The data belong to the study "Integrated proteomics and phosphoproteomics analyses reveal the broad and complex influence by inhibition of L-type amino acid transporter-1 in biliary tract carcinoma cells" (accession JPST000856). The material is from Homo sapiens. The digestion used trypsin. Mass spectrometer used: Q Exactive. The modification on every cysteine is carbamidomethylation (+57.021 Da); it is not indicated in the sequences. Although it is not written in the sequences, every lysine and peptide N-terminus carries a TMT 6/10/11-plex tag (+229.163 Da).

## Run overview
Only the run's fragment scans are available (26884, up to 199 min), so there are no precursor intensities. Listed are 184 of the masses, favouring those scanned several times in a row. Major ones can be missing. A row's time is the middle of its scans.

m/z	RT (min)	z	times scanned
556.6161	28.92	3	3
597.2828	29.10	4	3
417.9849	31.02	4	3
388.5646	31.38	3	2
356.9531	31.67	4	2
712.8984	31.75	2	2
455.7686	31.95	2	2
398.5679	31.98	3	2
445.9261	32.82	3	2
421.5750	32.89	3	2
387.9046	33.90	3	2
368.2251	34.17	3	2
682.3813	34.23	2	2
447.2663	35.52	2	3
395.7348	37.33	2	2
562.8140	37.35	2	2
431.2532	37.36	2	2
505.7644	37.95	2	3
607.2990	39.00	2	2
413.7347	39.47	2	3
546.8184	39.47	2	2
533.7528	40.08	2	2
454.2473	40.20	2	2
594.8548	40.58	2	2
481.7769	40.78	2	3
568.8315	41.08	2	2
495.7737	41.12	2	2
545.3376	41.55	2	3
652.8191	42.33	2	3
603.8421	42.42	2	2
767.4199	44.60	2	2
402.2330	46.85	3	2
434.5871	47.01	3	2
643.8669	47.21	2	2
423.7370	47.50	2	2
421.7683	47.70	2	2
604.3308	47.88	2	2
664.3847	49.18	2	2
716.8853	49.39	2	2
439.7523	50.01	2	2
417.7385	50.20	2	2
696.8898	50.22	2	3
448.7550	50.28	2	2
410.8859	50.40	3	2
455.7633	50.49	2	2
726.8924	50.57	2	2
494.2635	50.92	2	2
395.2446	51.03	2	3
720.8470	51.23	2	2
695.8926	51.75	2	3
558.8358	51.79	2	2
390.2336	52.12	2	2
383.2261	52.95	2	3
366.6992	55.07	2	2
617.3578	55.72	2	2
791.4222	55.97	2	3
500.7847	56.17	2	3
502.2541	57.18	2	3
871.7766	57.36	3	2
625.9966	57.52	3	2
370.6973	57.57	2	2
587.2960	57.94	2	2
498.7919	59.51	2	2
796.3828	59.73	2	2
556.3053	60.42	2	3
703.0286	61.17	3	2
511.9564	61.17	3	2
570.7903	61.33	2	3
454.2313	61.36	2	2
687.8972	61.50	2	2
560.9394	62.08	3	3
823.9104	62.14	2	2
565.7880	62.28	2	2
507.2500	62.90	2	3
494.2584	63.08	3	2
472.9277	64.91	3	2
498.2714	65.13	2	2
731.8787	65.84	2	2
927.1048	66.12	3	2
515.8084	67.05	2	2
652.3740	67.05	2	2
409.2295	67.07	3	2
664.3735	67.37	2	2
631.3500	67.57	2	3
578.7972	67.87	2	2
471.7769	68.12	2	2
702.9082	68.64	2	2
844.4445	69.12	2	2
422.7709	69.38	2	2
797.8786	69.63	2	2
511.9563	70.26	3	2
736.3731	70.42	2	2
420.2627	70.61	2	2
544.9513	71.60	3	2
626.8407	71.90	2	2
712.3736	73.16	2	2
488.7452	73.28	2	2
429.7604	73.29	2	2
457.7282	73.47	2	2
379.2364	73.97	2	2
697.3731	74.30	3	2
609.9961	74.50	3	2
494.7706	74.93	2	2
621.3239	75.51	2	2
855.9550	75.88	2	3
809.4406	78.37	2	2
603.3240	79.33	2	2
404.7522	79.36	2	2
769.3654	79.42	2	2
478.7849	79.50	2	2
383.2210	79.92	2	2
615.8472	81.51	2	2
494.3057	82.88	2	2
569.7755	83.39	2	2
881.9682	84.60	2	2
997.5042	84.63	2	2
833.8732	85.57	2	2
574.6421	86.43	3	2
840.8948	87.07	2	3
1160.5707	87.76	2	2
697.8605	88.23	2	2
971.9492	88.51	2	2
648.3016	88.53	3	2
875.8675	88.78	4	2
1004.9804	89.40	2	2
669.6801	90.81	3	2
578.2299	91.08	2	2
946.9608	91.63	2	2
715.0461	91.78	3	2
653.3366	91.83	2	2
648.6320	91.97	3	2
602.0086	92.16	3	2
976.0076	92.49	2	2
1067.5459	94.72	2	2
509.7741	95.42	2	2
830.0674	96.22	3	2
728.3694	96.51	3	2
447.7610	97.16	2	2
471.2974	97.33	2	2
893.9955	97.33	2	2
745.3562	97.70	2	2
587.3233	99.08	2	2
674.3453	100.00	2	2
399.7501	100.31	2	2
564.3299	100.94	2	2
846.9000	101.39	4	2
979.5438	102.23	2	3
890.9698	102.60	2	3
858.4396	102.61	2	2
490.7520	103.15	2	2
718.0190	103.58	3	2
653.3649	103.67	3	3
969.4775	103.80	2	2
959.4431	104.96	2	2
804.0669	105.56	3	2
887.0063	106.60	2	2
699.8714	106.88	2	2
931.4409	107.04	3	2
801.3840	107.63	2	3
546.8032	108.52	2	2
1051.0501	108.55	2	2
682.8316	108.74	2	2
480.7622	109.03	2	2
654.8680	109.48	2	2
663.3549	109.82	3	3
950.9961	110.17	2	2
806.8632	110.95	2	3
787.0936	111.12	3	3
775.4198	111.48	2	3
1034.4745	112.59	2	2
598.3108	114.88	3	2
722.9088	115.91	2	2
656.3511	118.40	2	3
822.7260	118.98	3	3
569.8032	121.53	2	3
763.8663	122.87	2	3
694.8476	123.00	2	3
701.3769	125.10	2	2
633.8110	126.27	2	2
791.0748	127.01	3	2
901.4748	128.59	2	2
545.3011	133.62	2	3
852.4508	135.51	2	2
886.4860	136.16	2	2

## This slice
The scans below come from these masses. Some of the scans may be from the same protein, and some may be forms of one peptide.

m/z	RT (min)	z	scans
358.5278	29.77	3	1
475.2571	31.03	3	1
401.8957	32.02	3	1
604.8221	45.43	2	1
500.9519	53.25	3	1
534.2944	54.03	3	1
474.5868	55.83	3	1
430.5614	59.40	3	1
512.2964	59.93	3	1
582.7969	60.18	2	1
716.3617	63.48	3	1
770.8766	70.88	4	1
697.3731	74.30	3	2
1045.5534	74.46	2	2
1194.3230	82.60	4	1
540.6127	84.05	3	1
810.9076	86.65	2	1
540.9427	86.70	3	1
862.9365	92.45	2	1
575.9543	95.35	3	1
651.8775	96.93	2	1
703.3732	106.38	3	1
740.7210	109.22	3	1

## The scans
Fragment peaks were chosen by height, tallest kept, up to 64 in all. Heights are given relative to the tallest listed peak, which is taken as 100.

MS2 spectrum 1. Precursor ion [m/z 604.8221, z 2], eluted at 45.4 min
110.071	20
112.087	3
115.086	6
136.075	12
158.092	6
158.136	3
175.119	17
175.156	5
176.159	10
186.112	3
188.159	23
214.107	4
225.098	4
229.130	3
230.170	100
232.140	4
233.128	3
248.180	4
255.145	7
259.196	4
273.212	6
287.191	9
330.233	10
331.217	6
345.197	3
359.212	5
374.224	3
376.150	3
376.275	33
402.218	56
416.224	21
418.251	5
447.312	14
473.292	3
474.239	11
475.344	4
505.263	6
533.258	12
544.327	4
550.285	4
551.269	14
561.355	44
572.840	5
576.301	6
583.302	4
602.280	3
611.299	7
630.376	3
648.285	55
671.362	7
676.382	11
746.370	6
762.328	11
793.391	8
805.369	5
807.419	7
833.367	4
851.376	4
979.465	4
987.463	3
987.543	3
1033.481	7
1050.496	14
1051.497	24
Assignment: GDMN[Deamidated]NAK
How sure: 0.99
Ion assignments:
  230.170 cleaved tag
  402.218 b2
  648.285 b4
  561.355 y3
  376.275 y1
  447.312 y2
  533.258 b3
  676.382 y4
  762.328 b5
  287.191 b1
  807.419 y5
  505.263 a3
  805.369 a6
  544.327 y3-17
  259.196 a1
  833.367 b6
  374.224 a2

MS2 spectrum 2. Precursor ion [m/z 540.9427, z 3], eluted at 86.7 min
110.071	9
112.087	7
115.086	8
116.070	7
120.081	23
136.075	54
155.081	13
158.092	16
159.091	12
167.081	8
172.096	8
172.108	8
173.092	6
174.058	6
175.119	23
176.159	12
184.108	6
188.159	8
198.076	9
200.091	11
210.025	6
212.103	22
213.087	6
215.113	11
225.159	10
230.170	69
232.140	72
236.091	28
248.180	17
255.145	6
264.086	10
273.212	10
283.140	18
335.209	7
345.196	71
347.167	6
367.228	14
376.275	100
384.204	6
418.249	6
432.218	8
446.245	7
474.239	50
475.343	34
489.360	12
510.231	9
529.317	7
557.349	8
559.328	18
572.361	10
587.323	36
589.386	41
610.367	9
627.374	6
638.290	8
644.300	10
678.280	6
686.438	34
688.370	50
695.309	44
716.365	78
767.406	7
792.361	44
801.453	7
Assignment: N[Deamidated]ELEIPGQYDGR
How sure: 0.99
Ion assignments:
  716.365 b4
  232.140 y2
  345.196 b1
  230.170 cleaved tag
  136.075 immonium Y
  474.239 b2
  688.370 a4
  792.361 y7
  695.309 y6
  587.323 b3
  175.119 y1
  559.328 a3
  283.140 PGQ internal
  158.092 y1-17
  155.081 PG internal
  215.113 y2-17
  510.231 y4
  638.290 y5
  446.245 a2
  112.087 immonium R-17
  347.167 y3
  678.280 y6-17

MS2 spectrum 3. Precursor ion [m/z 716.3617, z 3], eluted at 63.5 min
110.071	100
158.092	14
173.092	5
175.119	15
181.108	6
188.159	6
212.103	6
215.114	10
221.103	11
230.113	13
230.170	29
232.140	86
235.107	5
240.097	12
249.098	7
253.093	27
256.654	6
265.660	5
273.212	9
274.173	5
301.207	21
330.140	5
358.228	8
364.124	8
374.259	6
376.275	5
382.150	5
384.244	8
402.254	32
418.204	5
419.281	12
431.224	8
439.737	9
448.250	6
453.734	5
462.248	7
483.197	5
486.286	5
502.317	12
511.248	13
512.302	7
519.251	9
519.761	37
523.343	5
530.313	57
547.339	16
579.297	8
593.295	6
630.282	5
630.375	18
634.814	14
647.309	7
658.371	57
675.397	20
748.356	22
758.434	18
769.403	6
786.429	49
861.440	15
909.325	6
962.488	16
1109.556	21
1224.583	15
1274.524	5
Assignment: ATQQQHDFTLTQTADGR
How sure: 0.99
Ion assignments:
  110.071 immonium H
  232.140 y2
  658.371 b4
  530.313 b3
  786.429 b5
  519.761 b7^2
  402.254 b2
  230.170 cleaved tag
  253.093 HD internal
  748.356 y7
  301.207 b1
  1109.556 y10
  630.375 a4
  758.434 a5
  962.488 y9
  1224.583 y11
  175.119 y1
  861.440 y8
  158.092 y1-17
  634.814 b9-18^2
  511.248 b7-17^2
  230.113 TQ internal
  502.317 a3
  215.114 y2-17
  273.212 a1
  519.251 y5
  384.244 b2-18
  431.224 y8^2
  647.309 y6
  512.302 b3-18
  462.248 b6^2
  769.403 b5-17
  212.103 TQ-18 internal
  593.295 b8^2
  374.259 a2
  453.734 b6-17^2
  173.092 TA internal
  330.140 y3-17
  418.204 y4
  630.282 y6-17

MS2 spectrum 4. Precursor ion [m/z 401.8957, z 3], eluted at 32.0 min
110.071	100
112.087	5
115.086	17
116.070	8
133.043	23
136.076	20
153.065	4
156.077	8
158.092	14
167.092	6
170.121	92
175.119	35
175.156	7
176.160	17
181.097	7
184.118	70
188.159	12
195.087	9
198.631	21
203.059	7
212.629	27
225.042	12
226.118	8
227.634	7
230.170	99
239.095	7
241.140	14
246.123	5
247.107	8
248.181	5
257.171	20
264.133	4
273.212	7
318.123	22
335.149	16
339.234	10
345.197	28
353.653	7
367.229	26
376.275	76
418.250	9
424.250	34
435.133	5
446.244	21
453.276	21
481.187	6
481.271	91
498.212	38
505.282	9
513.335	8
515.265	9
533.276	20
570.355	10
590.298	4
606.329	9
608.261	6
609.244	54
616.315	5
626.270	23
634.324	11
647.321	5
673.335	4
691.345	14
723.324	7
Assignment: DTSTGHK
How sure: 0.99
Ion assignments:
  110.071 immonium H
  230.170 cleaved tag
  376.275 y1
  345.197 b1
  446.244 b2
  257.171 y2^2
  533.276 b3
  691.345 b5
  634.324 b4
  570.355 y3
  515.265 b3-18
  418.250 a2
  505.282 a3
  606.329 a4
  513.335 y2
  616.315 b4-18
  673.335 b5-18
Apparently also in the isolation window: HGGPQYCR [z=3] - y1 175.119, y2 335.149, b2 424.250, b3 481.271, y3 498.212, y4 626.270, y5 723.324

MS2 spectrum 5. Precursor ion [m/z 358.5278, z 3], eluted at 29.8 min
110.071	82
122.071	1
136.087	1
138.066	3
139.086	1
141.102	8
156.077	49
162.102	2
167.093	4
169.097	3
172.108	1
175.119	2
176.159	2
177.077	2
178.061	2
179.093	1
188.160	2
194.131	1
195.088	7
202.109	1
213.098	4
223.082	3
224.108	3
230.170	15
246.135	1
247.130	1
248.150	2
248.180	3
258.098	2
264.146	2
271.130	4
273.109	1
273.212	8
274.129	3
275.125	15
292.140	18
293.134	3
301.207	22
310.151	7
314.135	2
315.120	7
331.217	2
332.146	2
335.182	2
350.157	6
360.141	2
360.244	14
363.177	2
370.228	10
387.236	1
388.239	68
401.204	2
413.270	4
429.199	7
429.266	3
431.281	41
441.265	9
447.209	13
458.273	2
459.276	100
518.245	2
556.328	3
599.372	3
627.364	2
Assignment: ASAPAPGHH
How sure: 0.99
Ion assignments:
  459.276 b3
  110.071 immonium H
  388.239 b2
  156.077 y1
  431.281 a3
  301.207 b1
  292.140 PGH internal
  275.125 y2-18
  230.170 cleaved tag
  360.244 a2
  447.209 y4
  370.228 b2-18
  441.265 b3-18
  273.212 a1
  141.102 AP-28 internal
  429.199 y4-18
  195.088 GH internal
  350.157 y3
  167.093 GH-28 internal
  556.328 b4
  293.134 y2
  224.108 y4^2
  138.066 y1-18
  169.097 AP internal
  599.372 a5
  363.177 APGH internal
  627.364 b5
  518.245 y5
  332.146 y3-18

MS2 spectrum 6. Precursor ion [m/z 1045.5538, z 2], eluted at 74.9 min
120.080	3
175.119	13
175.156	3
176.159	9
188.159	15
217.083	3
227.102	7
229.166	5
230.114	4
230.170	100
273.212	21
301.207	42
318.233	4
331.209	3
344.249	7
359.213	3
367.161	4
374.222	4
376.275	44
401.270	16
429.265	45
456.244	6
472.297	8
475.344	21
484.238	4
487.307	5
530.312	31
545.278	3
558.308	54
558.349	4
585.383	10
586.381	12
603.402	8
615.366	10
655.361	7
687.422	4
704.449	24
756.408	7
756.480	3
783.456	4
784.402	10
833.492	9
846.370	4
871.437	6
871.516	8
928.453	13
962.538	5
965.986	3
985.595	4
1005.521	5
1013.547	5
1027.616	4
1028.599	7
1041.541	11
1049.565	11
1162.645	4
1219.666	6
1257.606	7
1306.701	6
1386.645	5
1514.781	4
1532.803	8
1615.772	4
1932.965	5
Assignment: AQEPESGLSEETQVK
How sure: 0.99
Ion assignments:
  230.170 cleaved tag
  558.308 b3
  429.265 b2
  376.275 y1
  301.207 b1
  530.312 a3
  704.449 y4
  475.344 y2
  273.212 a1
  401.270 a2
  928.453 b7
  586.381 y3-17
  1049.565 y7
  1041.541 b8
  784.402 b5
  833.492 y5
  1532.803 y12
  603.402 y3
  1257.606 b10
  655.361 b4
  756.408 a5
  227.102 EP internal
  871.437 b6
  1219.666 y9
  1306.701 y10
  1013.547 a8
  1386.645 b11
  962.538 y6
  1162.645 y8
  1615.772 b13
  1514.781 y12-18
  687.422 y4-17
  484.238 PESGL internal
  230.114 TQ internal
  217.083 ES internal

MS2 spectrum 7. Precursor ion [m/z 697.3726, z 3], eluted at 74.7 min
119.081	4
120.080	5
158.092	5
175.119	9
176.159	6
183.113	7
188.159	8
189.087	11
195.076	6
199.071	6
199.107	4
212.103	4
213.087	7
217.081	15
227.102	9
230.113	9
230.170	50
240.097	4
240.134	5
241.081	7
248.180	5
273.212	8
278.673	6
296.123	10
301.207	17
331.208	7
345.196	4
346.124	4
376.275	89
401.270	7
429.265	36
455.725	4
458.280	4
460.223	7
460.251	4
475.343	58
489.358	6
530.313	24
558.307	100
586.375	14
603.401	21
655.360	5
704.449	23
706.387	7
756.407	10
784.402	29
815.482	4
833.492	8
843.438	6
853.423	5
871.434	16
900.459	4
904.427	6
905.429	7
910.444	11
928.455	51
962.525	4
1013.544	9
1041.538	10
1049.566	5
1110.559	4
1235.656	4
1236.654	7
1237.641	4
The same neutral mass as scan 6, at another charge and at about the same time. Shared peaks include that scan's b8, y1, y2, y3, y4, y5, y6 and y7.
Assignment: AQEPESGLSEETQVK
How sure: 0.99
Ion assignments:
  558.307 b3
  376.275 y1
  475.343 y2
  928.455 b7
  230.170 cleaved tag
  429.265 b2
  784.402 b5
  530.313 a3
  704.449 y4
  603.401 y3
  301.207 b1
  871.434 b6
  217.081 ES internal
  586.375 y3-17
  910.444 b7-18
  189.087 ES-28 internal
  756.407 a5
  1041.538 b8
  1013.544 a8
  230.113 TQ internal
  227.102 EP internal
  273.212 a1
  833.492 y5
  401.270 a2
  199.071 ES-18 internal
  843.438 a6
  1049.566 y7
  853.423 b6-18
  655.360 b4
  199.107 EP-28 internal
  900.459 a7
  815.482 y5-18
  346.124 SEE internal
  962.525 y6
  1110.559 b9-18
  212.103 TQ-18 internal

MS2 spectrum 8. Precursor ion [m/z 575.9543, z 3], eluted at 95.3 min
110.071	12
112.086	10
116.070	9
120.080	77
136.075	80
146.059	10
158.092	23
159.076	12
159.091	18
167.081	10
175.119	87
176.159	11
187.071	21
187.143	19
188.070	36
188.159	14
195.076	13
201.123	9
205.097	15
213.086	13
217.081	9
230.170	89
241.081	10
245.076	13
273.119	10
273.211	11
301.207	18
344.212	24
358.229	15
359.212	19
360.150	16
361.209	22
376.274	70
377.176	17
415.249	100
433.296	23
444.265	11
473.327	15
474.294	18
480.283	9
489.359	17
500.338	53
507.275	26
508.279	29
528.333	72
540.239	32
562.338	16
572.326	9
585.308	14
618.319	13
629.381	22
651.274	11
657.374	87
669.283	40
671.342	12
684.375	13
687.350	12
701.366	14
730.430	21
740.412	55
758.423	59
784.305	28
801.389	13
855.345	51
Assignment: AGGIETIAN[Deamidated]EYSDR
How sure: 0.99
Ion assignments:
  415.249 b3
  230.170 cleaved tag
  657.374 b5
  175.119 y1
  136.075 immonium Y
  528.333 b4
  758.423 b6
  740.412 b6-18
  500.338 a4
  855.345 y7
  669.283 y5
  540.239 y4
  784.305 y6
  158.092 y1-17
  629.381 a5
  187.071 AN[Deamidated] internal
  730.430 a6
  301.207 b1
  377.176 y3
  360.150 y3-17
  358.229 b2
  245.076 N[Deamidated]E internal
  159.076 AN[Deamidated]-28 internal
  651.274 y5-18
  273.211 a1
  273.119 y2-17
  112.086 immonium R-17
  217.081 N[Deamidated]E-28 internal

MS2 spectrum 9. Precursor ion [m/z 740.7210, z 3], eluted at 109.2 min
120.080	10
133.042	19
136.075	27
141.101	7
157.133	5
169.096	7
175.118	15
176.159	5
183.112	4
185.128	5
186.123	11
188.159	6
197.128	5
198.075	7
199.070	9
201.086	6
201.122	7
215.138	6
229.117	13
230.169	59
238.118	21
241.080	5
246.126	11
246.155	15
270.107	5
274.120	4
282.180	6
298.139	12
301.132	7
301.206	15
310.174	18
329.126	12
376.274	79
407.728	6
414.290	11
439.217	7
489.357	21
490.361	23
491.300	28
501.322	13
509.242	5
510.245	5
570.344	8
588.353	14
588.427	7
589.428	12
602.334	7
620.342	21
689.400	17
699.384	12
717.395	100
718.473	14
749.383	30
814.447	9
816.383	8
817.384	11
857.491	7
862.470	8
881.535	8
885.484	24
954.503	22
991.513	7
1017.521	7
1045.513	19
Assignment: ALSSEPACLAEIEEDK
How sure: 0.99
Ion assignments:
  717.395 b5
  376.274 y1
  230.169 cleaved tag
  749.383 y4
  491.300 y2
  885.484 b7
  620.342 y3
  1045.513 b8
  133.042 immonium C(cam)
  689.400 a5
  301.206 b1
  246.155 y2^2
  588.353 b4
  501.322 b3
  298.139 EPA internal
  699.384 b5-18
  329.126 PAC internal
  414.290 b2
  246.126 CL-28 internal
  814.447 b6
  862.470 y5
  570.344 b4-18
  169.096 PA internal
  602.334 y3-18
  857.491 a7
  201.122 LS internal
  1017.521 a8
  141.101 PA-28 internal
  991.513 y6
  201.086 AE internal
  157.133 LA-28 internal
  185.128 LA internal
  274.120 CL internal
  183.112 LS-18 internal

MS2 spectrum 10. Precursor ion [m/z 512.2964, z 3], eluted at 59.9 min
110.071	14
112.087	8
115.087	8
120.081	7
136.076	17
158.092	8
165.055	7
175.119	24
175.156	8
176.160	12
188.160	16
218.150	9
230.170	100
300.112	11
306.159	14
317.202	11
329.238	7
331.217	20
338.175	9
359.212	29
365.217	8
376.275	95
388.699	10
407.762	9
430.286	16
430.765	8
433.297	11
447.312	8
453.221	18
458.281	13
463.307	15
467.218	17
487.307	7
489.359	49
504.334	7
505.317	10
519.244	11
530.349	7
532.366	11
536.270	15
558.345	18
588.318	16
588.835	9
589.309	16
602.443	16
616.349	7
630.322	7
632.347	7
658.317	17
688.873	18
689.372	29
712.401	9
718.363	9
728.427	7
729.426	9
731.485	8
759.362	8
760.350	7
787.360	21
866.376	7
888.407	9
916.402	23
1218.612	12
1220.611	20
Assignment: ECREEILK
How sure: 0.85
Ion assignments:
  230.170 cleaved tag
  376.275 y1
  489.359 y2
  359.212 b1
  916.402 b5-17
  787.360 b4-17
  331.217 a1
  467.218 b5^2
  658.317 b3-17
  602.443 y3
  519.244 b2
  588.835 y7^2
  338.175 b3^2
  112.087 immonium R-17
  430.765 y5^2
  731.485 y4

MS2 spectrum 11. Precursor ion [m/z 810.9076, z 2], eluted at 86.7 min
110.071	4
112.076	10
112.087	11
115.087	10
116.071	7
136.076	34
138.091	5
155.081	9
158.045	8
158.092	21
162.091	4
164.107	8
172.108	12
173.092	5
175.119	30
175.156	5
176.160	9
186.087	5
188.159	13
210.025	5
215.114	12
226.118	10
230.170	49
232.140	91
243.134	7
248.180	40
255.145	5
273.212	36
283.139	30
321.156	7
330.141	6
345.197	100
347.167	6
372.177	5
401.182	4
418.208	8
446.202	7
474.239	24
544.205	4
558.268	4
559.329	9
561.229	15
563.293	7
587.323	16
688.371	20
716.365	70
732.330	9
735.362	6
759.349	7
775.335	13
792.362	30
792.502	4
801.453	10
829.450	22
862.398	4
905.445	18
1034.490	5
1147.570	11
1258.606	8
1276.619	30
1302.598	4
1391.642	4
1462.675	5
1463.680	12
The same neutral mass as scan 2, at another charge and at about the same time. The peaks in common include scan 2's b1, b2, b3, b4, y1, y2, y3 and y7.
Assignment: N[Deamidated]ELEIPGQYDGR
How sure: 0.99
Ion assignments:
  345.197 b1
  232.140 y2
  716.365 b4
  230.170 cleaved tag
  136.076 immonium Y
  792.362 y7
  1276.619 y11
  283.139 PGQ internal
  175.119 y1
  474.239 b2
  829.450 b5
  158.092 y1-17
  688.371 a4
  905.445 y8
  587.323 b3
  561.229 PGQYD internal
  775.335 y7-17
  215.114 y2-17
  112.087 immonium R-17
  1147.570 y10
  801.453 a5
  559.329 a3
  155.081 PG internal
  1258.606 y11-18
  446.202 PGQY internal
  243.134 EL internal
  347.167 y3
  330.141 y3-17
  186.087 GQ internal
  1034.490 y9
  372.177 ELE internal

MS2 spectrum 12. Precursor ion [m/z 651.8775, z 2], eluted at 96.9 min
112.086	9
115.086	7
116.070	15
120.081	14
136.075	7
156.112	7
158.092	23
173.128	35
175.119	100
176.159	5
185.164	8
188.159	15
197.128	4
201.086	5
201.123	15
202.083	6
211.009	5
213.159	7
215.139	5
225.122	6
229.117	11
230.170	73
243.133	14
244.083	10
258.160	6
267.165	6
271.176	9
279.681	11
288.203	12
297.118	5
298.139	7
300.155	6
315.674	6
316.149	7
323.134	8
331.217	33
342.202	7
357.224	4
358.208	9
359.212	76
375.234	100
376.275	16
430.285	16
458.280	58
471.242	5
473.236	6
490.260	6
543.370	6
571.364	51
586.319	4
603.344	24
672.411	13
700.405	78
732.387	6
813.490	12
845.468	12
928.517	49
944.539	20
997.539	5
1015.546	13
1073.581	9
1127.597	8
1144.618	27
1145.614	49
Assignment: EVLELDSIR
How sure: 0.99
Ion assignments:
  175.119 y1
  375.234 y3
  700.405 b4
  359.212 b1
  230.170 cleaved tag
  458.280 b2
  571.364 b3
  928.517 b6
  173.128 SI-28 internal
  331.217 a1
  603.344 y5
  158.092 y1-17
  944.539 y8
  430.285 a2
  201.123 SI internal
  243.133 LE internal
  672.411 a4
  1015.546 b7
  813.490 b5
  845.468 y7
  288.203 y2
  229.117 LD internal
  271.176 y2-17
  112.086 immonium R-17
  358.208 y3-17
  185.164 VL-28 internal
  342.202 VLE internal
  213.159 VL internal
  298.139 LDS-18 internal
  316.149 LDS internal
  732.387 y6
  473.236 y4-17
  225.122 LE-18 internal
  543.370 a3
  490.260 y4
  997.539 b7-18
  215.139 LE-28 internal
  471.242 LELD internal
  586.319 y5-17
  357.224 y3-18

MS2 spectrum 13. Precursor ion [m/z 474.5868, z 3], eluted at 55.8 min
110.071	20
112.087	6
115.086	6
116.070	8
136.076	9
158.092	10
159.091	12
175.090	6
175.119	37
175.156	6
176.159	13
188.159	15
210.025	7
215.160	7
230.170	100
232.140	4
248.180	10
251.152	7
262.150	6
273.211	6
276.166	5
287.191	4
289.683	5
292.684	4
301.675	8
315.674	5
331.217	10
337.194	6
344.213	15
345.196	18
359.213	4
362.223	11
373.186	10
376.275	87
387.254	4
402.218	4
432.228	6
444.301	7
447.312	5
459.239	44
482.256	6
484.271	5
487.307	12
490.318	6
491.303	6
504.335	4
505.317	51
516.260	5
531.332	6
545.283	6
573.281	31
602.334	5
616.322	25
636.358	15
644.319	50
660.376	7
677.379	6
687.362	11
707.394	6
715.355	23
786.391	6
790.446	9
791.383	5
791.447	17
Assignment: NN[Deamidated]GGAAAMEK
How sure: 0.85
Alternatives: N[Deamidated]NGGAAAMEK 0.15
Ion assignments for the leading candidate:
  230.170 cleaved tag
  376.275 y1
  505.317 y2
  644.319 b5
  459.239 b2
  573.281 b4
  616.322 a5
  715.355 b6
  345.196 y4-18^2
  636.358 y3
  344.213 b1
  487.307 y2-18
  687.362 a6
  482.256 y8^2
  786.391 b7
  707.394 y4
  545.283 a4
  516.260 b3

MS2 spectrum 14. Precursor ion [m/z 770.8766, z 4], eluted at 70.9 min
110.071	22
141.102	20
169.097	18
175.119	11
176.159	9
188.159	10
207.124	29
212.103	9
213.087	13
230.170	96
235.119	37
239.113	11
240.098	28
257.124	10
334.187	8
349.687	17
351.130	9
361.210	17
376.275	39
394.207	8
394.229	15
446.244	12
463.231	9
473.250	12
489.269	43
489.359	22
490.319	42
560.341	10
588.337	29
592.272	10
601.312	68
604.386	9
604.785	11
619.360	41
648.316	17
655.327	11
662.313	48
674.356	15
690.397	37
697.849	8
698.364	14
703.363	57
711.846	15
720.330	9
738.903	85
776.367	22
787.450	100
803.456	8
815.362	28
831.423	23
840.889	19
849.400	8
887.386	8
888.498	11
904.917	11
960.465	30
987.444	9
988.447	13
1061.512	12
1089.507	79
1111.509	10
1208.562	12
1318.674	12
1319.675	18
Assignment: MQVDQEEPHVEEQQQQTPAENK
How sure: 0.99
Ion assignments:
  787.450 y5
  230.170 cleaved tag
  1089.507 b7
  703.363 b4
  662.313 b9^2
  489.269 b2
  490.319 y2
  619.360 y3
  376.275 y1
  690.397 y4
  235.119 PH internal
  960.465 b6
  207.124 PH-28 internal
  588.337 b3
  831.423 b5
  110.071 immonium H
  776.367 b11^2
  141.102 PA-28 internal
  840.889 b12^2
  169.097 PA internal
  361.210 b1
  394.229 y5^2
  711.846 b10^2
  1061.512 a7
  888.498 y6
  904.917 b13^2
  257.124 QQ internal
  560.341 a3
  592.272 PHVEE internal
  463.231 EPHV internal
  720.330 PHVEEQ internal
  334.187 PHV internal
Apparently also in the isolation window: GEGAGPPPPLPPAQPGAEGGGDR [z=3] - y1 175.119, b5 601.312, b6 698.364, y9 815.362, y12 1111.509, y13 1208.562

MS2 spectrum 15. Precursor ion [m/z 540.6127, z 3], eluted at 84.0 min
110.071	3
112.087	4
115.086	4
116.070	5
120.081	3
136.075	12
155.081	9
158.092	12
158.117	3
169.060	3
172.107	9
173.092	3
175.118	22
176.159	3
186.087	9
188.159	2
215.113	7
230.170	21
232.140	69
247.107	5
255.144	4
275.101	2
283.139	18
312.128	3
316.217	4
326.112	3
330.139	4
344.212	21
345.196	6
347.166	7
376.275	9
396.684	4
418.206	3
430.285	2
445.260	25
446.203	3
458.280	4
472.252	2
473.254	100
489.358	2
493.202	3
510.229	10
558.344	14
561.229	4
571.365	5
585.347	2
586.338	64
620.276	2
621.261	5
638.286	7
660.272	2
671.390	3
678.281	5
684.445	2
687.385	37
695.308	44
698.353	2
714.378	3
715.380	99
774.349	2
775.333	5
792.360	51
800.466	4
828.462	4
Compared with scan 11, this peptide measures about 0.98 Da lighter. Recurring here: scan 11's y1, y2, y3 and y7. Moved by the same mass: that scan's b1 to 344.212, b2 to 473.254, b3 to 586.338, b4 to 715.380, b5 to 828.462.
Assignment: NELEIPGQYDGR
How sure: 0.99
Ion assignments:
  473.254 b2
  715.380 b4
  232.140 y2
  586.338 b3
  792.360 y7
  695.308 y6
  687.385 a4
  445.260 a2
  175.118 y1
  230.170 cleaved tag
  344.212 b1
  283.139 PGQ internal
  558.344 a3
  136.075 immonium Y
  158.092 y1-17
  510.229 y4
  155.081 PG internal
  186.087 GQ internal
  638.286 y5
  347.166 y3
  215.113 y2-17
  621.261 y5-17
  775.333 y7-17
  678.281 y6-17
  247.107 y4-17^2
  316.217 a1
  330.139 y3-17
  112.087 immonium R-17
  561.229 PGQYD internal
  828.462 b5
  396.684 y7^2
  800.466 a5
  493.202 y4-17
  446.203 PGQY internal
  620.276 y5-18
  698.353 b4-17
  774.349 y7-18

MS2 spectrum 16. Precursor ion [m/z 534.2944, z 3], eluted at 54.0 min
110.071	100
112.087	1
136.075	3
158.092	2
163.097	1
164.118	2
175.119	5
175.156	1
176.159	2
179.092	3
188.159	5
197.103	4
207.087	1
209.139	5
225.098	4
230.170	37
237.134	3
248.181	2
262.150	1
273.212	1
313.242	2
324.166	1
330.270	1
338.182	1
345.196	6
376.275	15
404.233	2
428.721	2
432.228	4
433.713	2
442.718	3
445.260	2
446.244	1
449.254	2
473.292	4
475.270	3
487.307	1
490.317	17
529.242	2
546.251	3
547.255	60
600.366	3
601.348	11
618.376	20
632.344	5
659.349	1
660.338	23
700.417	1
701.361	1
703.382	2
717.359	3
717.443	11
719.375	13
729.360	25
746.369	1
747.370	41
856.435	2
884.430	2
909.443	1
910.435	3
Assignment: DSDLSHVQNK
How sure: 0.99
Ion assignments:
  110.071 immonium H
  547.255 b3
  747.370 b5
  230.170 cleaved tag
  729.360 b5-18
  660.338 b4
  618.376 y3
  490.317 y2
  376.275 y1
  719.375 a5
  601.348 y3-17
  717.443 y4
  345.196 b1
  209.139 HV-28 internal
  632.344 a4
  197.103 SH-28 internal
  473.292 y2-17
  225.098 SH internal
  432.228 b2
  442.718 b6^2
  600.366 y3-18
  237.134 HV internal
  856.435 a6
  404.233 a2
  884.430 b6
  433.713 b6-18^2
  529.242 b3-18
  700.417 y4-17
  207.087 SH-18 internal
  324.166 SHV internal
  338.182 LSH internal

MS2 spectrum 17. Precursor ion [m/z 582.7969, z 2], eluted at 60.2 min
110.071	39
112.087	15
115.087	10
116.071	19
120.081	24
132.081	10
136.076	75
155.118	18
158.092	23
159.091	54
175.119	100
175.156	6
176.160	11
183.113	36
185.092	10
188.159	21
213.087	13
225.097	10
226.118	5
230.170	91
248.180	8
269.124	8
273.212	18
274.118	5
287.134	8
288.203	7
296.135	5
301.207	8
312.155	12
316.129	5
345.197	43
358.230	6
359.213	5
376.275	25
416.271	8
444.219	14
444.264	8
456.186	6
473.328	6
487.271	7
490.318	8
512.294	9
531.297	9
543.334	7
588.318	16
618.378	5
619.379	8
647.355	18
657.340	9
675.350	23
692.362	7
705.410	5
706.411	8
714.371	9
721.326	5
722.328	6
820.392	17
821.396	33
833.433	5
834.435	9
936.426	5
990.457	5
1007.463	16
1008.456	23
Assignment: DVSGSWER
How sure: 0.99
Ion assignments:
  175.119 y1
  230.170 cleaved tag
  159.091 immonium W
  345.197 b1
  675.350 b5
  158.092 y1-17
  647.355 a5
  820.392 y7
  588.318 b4
  112.087 immonium R-17
  531.297 b3
  657.340 b5-18
  444.264 b2
  416.271 a2
  287.134 y2-17
  721.326 y6

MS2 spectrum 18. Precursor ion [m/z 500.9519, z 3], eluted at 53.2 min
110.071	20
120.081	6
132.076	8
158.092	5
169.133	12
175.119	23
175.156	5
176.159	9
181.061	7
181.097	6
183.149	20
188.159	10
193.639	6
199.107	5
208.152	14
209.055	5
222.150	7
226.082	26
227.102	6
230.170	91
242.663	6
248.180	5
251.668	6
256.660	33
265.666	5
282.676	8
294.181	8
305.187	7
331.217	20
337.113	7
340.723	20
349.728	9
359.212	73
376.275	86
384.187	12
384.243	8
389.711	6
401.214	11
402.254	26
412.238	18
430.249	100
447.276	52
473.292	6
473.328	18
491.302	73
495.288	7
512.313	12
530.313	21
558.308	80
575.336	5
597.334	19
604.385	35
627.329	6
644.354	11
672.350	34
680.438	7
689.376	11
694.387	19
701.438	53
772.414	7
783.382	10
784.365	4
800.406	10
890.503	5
Assignment: EAQNQPIDK
How sure: 0.99
Ion assignments:
  430.249 b2
  230.170 cleaved tag
  376.275 y1
  558.308 b3
  491.302 y2
  359.212 b1
  701.438 y4
  604.385 y3
  672.350 b4
  402.254 a2
  530.313 a3
  331.217 a1
  412.238 b2-18
  644.354 a4
  783.382 b5-17
  800.406 b5
  294.181 y3-17^2
  772.414 a5
  473.292 y2-18

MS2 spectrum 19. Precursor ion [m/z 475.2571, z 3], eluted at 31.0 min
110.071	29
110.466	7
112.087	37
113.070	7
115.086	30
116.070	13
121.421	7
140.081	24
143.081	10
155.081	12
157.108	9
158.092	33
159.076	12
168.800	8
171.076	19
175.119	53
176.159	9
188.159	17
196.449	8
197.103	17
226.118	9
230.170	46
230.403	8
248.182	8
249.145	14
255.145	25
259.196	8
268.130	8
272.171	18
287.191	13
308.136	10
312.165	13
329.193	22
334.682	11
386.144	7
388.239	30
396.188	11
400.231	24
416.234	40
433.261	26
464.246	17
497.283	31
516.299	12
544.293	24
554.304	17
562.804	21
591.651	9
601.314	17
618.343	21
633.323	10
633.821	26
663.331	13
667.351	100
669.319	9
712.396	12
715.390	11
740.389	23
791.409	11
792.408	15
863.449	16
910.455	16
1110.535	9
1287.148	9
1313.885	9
Assignment: GEQGRP[Oxidation]GPAGPR
How sure: 0.90
Ion assignments:
  667.351 y7
  175.119 y1
  230.170 cleaved tag
  416.234 b2
  112.087 immonium R-17
  158.092 y1-17
  497.283 y5
  388.239 a2
  255.145 y2-17
  400.231 y4
  544.293 b3
  740.389 b5-17
  329.193 y3
  171.076 P[Oxidation]G internal
  272.171 y2
  554.304 y6
  464.246 b7^2
  601.314 b4
  863.449 y9-17
  910.455 b7-17
  249.145 y5^2
  287.191 b1
  312.165 y3-17
  516.299 a3
  155.081 GP internal
  396.188 P[Oxidation]GPAG internal
  143.081 P[Oxidation]G-28 internal
  226.118 GPA internal
  157.108 y1-18
  268.130 P[Oxidation]GP internal
  259.196 a1

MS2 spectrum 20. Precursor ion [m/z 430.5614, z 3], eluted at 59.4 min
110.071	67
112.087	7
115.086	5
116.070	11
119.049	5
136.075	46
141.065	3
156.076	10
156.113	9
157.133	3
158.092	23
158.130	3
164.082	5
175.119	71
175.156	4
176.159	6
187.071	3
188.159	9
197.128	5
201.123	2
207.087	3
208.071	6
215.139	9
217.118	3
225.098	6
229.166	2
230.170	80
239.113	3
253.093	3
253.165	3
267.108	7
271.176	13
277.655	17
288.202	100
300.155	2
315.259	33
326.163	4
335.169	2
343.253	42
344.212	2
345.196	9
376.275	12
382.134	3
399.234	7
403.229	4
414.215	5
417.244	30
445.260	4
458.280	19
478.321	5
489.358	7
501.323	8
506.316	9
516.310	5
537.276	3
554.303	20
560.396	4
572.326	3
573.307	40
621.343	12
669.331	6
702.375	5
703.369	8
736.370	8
Assignment: LYN[Deamidated]N[Deamidated]HEIR
How sure: 0.99
Ion assignments:
  288.202 y2
  230.170 cleaved tag
  175.119 y1
  110.071 immonium H
  136.075 immonium Y
  343.253 b1
  315.259 a1
  417.244 y3
  158.092 y1-17
  554.303 y4
  277.655 y4^2
  271.176 y2-17
  621.343 b3
  506.316 b2
  736.370 b4
  112.087 immonium R-17
  267.108 HE internal
  399.234 y3-18
  669.331 y5
  225.098 N[Deamidated]H-28 internal
  478.321 a2
  326.163 y5-18^2
  239.113 HE-28 internal
  253.093 N[Deamidated]H internal
  382.134 N[Deamidated]HE internal
  537.276 y4-17
  335.169 y5^2

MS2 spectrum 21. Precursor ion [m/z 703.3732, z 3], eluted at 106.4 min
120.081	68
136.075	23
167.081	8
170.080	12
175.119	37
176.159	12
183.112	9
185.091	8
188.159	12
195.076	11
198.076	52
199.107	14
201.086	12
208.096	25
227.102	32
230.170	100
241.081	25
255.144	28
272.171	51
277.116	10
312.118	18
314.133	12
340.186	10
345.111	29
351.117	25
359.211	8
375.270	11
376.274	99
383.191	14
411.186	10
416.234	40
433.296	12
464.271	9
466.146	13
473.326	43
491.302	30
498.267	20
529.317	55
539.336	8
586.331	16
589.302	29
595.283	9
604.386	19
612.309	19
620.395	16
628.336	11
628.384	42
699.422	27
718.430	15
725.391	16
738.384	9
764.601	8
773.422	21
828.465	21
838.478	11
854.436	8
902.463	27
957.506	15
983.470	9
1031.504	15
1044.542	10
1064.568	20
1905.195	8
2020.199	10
Assignment: ADLVAEESPELLNPEPR
How sure: 0.99
Ion assignments:
  230.170 cleaved tag
  529.317 b3
  272.171 y2
  628.384 b4
  416.234 b2
  175.119 y1
  255.144 y2-17
  699.422 b5
  828.465 b6
  1064.568 y9
  498.267 y4
  612.309 y5
  725.391 y6
  957.506 b7
  314.133 ESP internal
  838.478 y7
  340.186 PEL internal
  1044.542 b8
  595.283 y5-17

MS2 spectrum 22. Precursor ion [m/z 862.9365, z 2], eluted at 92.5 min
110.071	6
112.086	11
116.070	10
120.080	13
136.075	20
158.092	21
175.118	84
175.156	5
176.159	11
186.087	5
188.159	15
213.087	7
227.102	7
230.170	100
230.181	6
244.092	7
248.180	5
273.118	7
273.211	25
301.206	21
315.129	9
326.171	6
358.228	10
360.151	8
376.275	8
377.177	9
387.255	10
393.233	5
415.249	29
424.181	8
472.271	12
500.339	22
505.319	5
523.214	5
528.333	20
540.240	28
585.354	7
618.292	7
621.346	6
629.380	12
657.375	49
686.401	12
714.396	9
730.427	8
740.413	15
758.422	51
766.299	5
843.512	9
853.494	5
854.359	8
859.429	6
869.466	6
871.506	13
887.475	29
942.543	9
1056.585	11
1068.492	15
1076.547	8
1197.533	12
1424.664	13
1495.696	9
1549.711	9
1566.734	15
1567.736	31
Compared with scan 8, the neutral mass is about 0.98 Da lighter. Recurring here: scan 8's b2, b3, b4, b5, b6, y1, y3 and y4. Shifted by that mass: that scan's y7 to 854.359.
Assignment: AGGIETIANEYSDR
How sure: 0.99
Ion assignments:
  230.170 cleaved tag
  175.118 y1
  758.422 b6
  657.375 b5
  415.249 b3
  540.240 y4
  273.211 a1
  500.339 a4
  301.206 b1
  158.092 y1-17
  136.075 immonium Y
  528.333 b4
  1068.492 y9
  740.413 b6-18
  871.506 b7
  1424.664 y13
  1197.533 y10
  629.380 a5
  1056.585 b9
  112.086 immonium R-17
  358.228 b2
  387.255 a3
  377.177 y3
  942.543 b8
  315.129 ANE internal
  843.512 a7
  854.359 y7
  730.427 a6
  360.151 y3-17
  273.118 y2-17
  244.092 NE internal
  186.087 AN internal
  853.494 b7-18
  766.299 y6-17
  523.214 y4-17

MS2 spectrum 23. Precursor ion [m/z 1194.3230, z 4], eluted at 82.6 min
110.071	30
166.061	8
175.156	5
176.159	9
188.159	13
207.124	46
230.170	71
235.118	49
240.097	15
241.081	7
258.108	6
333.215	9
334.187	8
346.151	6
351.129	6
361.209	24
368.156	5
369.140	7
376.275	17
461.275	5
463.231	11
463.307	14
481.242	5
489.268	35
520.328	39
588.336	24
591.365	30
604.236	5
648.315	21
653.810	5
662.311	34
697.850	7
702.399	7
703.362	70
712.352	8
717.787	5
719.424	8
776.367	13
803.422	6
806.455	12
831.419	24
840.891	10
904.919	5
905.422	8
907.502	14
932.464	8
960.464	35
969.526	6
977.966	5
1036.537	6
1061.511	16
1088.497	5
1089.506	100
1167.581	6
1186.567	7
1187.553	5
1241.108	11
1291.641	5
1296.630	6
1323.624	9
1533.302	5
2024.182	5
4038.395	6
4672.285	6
Relative to scan 14, the neutral mass is about 1693.79 Da heavier. Shared peaks include that scan's b5, b6, b7, b9^2, b11^2, b12^2, b13^2 and y1. Shifted by that mass, divided by the ion's charge: that scan's y5^2 to 1241.108 (y19^2 here).
Assignment: MQVDQEEPHVEEQQQQTPAENKAESEEMETSQAGSK
How sure: 0.99
Ion assignments:
  1089.506 b7
  230.170 cleaved tag
  703.362 b4
  235.118 PH internal
  207.124 PH-28 internal
  520.328 y3
  489.268 b2
  960.464 b6
  662.311 b9^2
  110.071 immonium H
  591.365 y4
  361.209 b1
  831.419 b5
  588.336 b3
  376.275 y1
  1061.511 a7
  240.097 QE-18 internal
  907.502 y7
  463.307 y2
  776.367 b11^2
  806.455 y6
  463.231 EPHV internal
  1241.108 y19^2
  840.891 b12^2
  1323.624 b9
  333.215 a1
  932.464 a6
  719.424 y5
  905.422 b13^2 isotope
  334.187 PHV internal
  1186.567 b8
  702.399 y5-17
  803.422 a5
  258.108 QE internal
  1167.581 y9
  1036.537 y8
  1296.630 y10
  461.275 a2
  904.919 b13^2
  1291.641 y20^2
  1088.497 b16-17^2

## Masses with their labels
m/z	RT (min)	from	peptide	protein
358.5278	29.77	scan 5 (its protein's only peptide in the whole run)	ASAPAPGHH	ATP5MJ (rests on one peptide)
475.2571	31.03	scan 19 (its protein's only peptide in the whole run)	GEQGRP[Oxidation]GPAGPR	COL7A1 (rests on one peptide)
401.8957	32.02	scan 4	DTSTGHK	PRKDC
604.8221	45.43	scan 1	GDMN[Deamidated]NAK	CSTF3
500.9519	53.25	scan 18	EAQNQPIDK	CSTF3
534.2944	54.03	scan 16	DSDLSHVQNK	SYNCRIP
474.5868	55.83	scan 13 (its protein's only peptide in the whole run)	NN[Deamidated]GGAAAMEK (site uncertain)	PSAT1 (rests on one peptide)
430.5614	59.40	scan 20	LYN[Deamidated]N[Deamidated]HEIR	SYNCRIP
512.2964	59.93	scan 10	ECREEILK	PRKDC (or a close relative)
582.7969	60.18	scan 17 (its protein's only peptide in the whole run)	DVSGSWER	RETREG3 (rests on one peptide)
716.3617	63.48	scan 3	ATQQQHDFTLTQTADGR	PRKDC
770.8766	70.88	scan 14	MQVDQEEPHVEEQQQQTPAENK	HSPA4
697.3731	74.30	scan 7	AQEPESGLSEETQVK	PRKDC
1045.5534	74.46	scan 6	AQEPESGLSEETQVK	PRKDC
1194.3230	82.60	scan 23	MQVDQEEPHVEEQQQQTPAENKAESEEMETSQAGSK	HSPA4
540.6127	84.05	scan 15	NELEIPGQYDGR	PRKDC
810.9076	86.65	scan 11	N[Deamidated]ELEIPGQYDGR	PRKDC
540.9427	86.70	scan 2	N[Deamidated]ELEIPGQYDGR	PRKDC
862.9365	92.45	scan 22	AGGIETIANEYSDR	HSPA4
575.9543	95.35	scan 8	AGGIETIAN[Deamidated]EYSDR	HSPA4
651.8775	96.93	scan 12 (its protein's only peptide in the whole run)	EVLELDSIR	ARL2 (rests on one peptide)
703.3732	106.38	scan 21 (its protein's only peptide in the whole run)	ADLVAEESPELLNPEPR	SLC39A4 (rests on one peptide)
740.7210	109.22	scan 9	ALSSEPACLAEIEEDK	PRKDC

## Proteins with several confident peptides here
- Scans 1 and 18: 2 peptides of Cleavage stimulation factor subunit 3 (CSTF3, Q12996). These scans cover residues 41-49 and 312-318 of its 717 residues.
- Scans 2, 3, 4, 6, 7, 9, 10, 11 and 15: 6 peptides of DNA-dependent protein kinase catalytic subunit (PRKDC, P78527). These scans cover residues 80-87, 2637-2653, 3340-3355, 3544-3550, 3697-3708 and 4091-4105 of its 4128 residues. 1 of the peptides could also come from a close relative.
- Scans 8, 14, 22 and 23: 3 peptides of Heat shock 70 kDa protein 4 (HSPA4, P34932). These scans cover residues 20-33 and 522-557 of its 840 residues.
- Scans 16 and 20: 2 peptides of Heterogeneous nuclear ribonucleoprotein Q (SYNCRIP, O60506). These scans cover residues 82-91 and 222-229 of its 623 residues.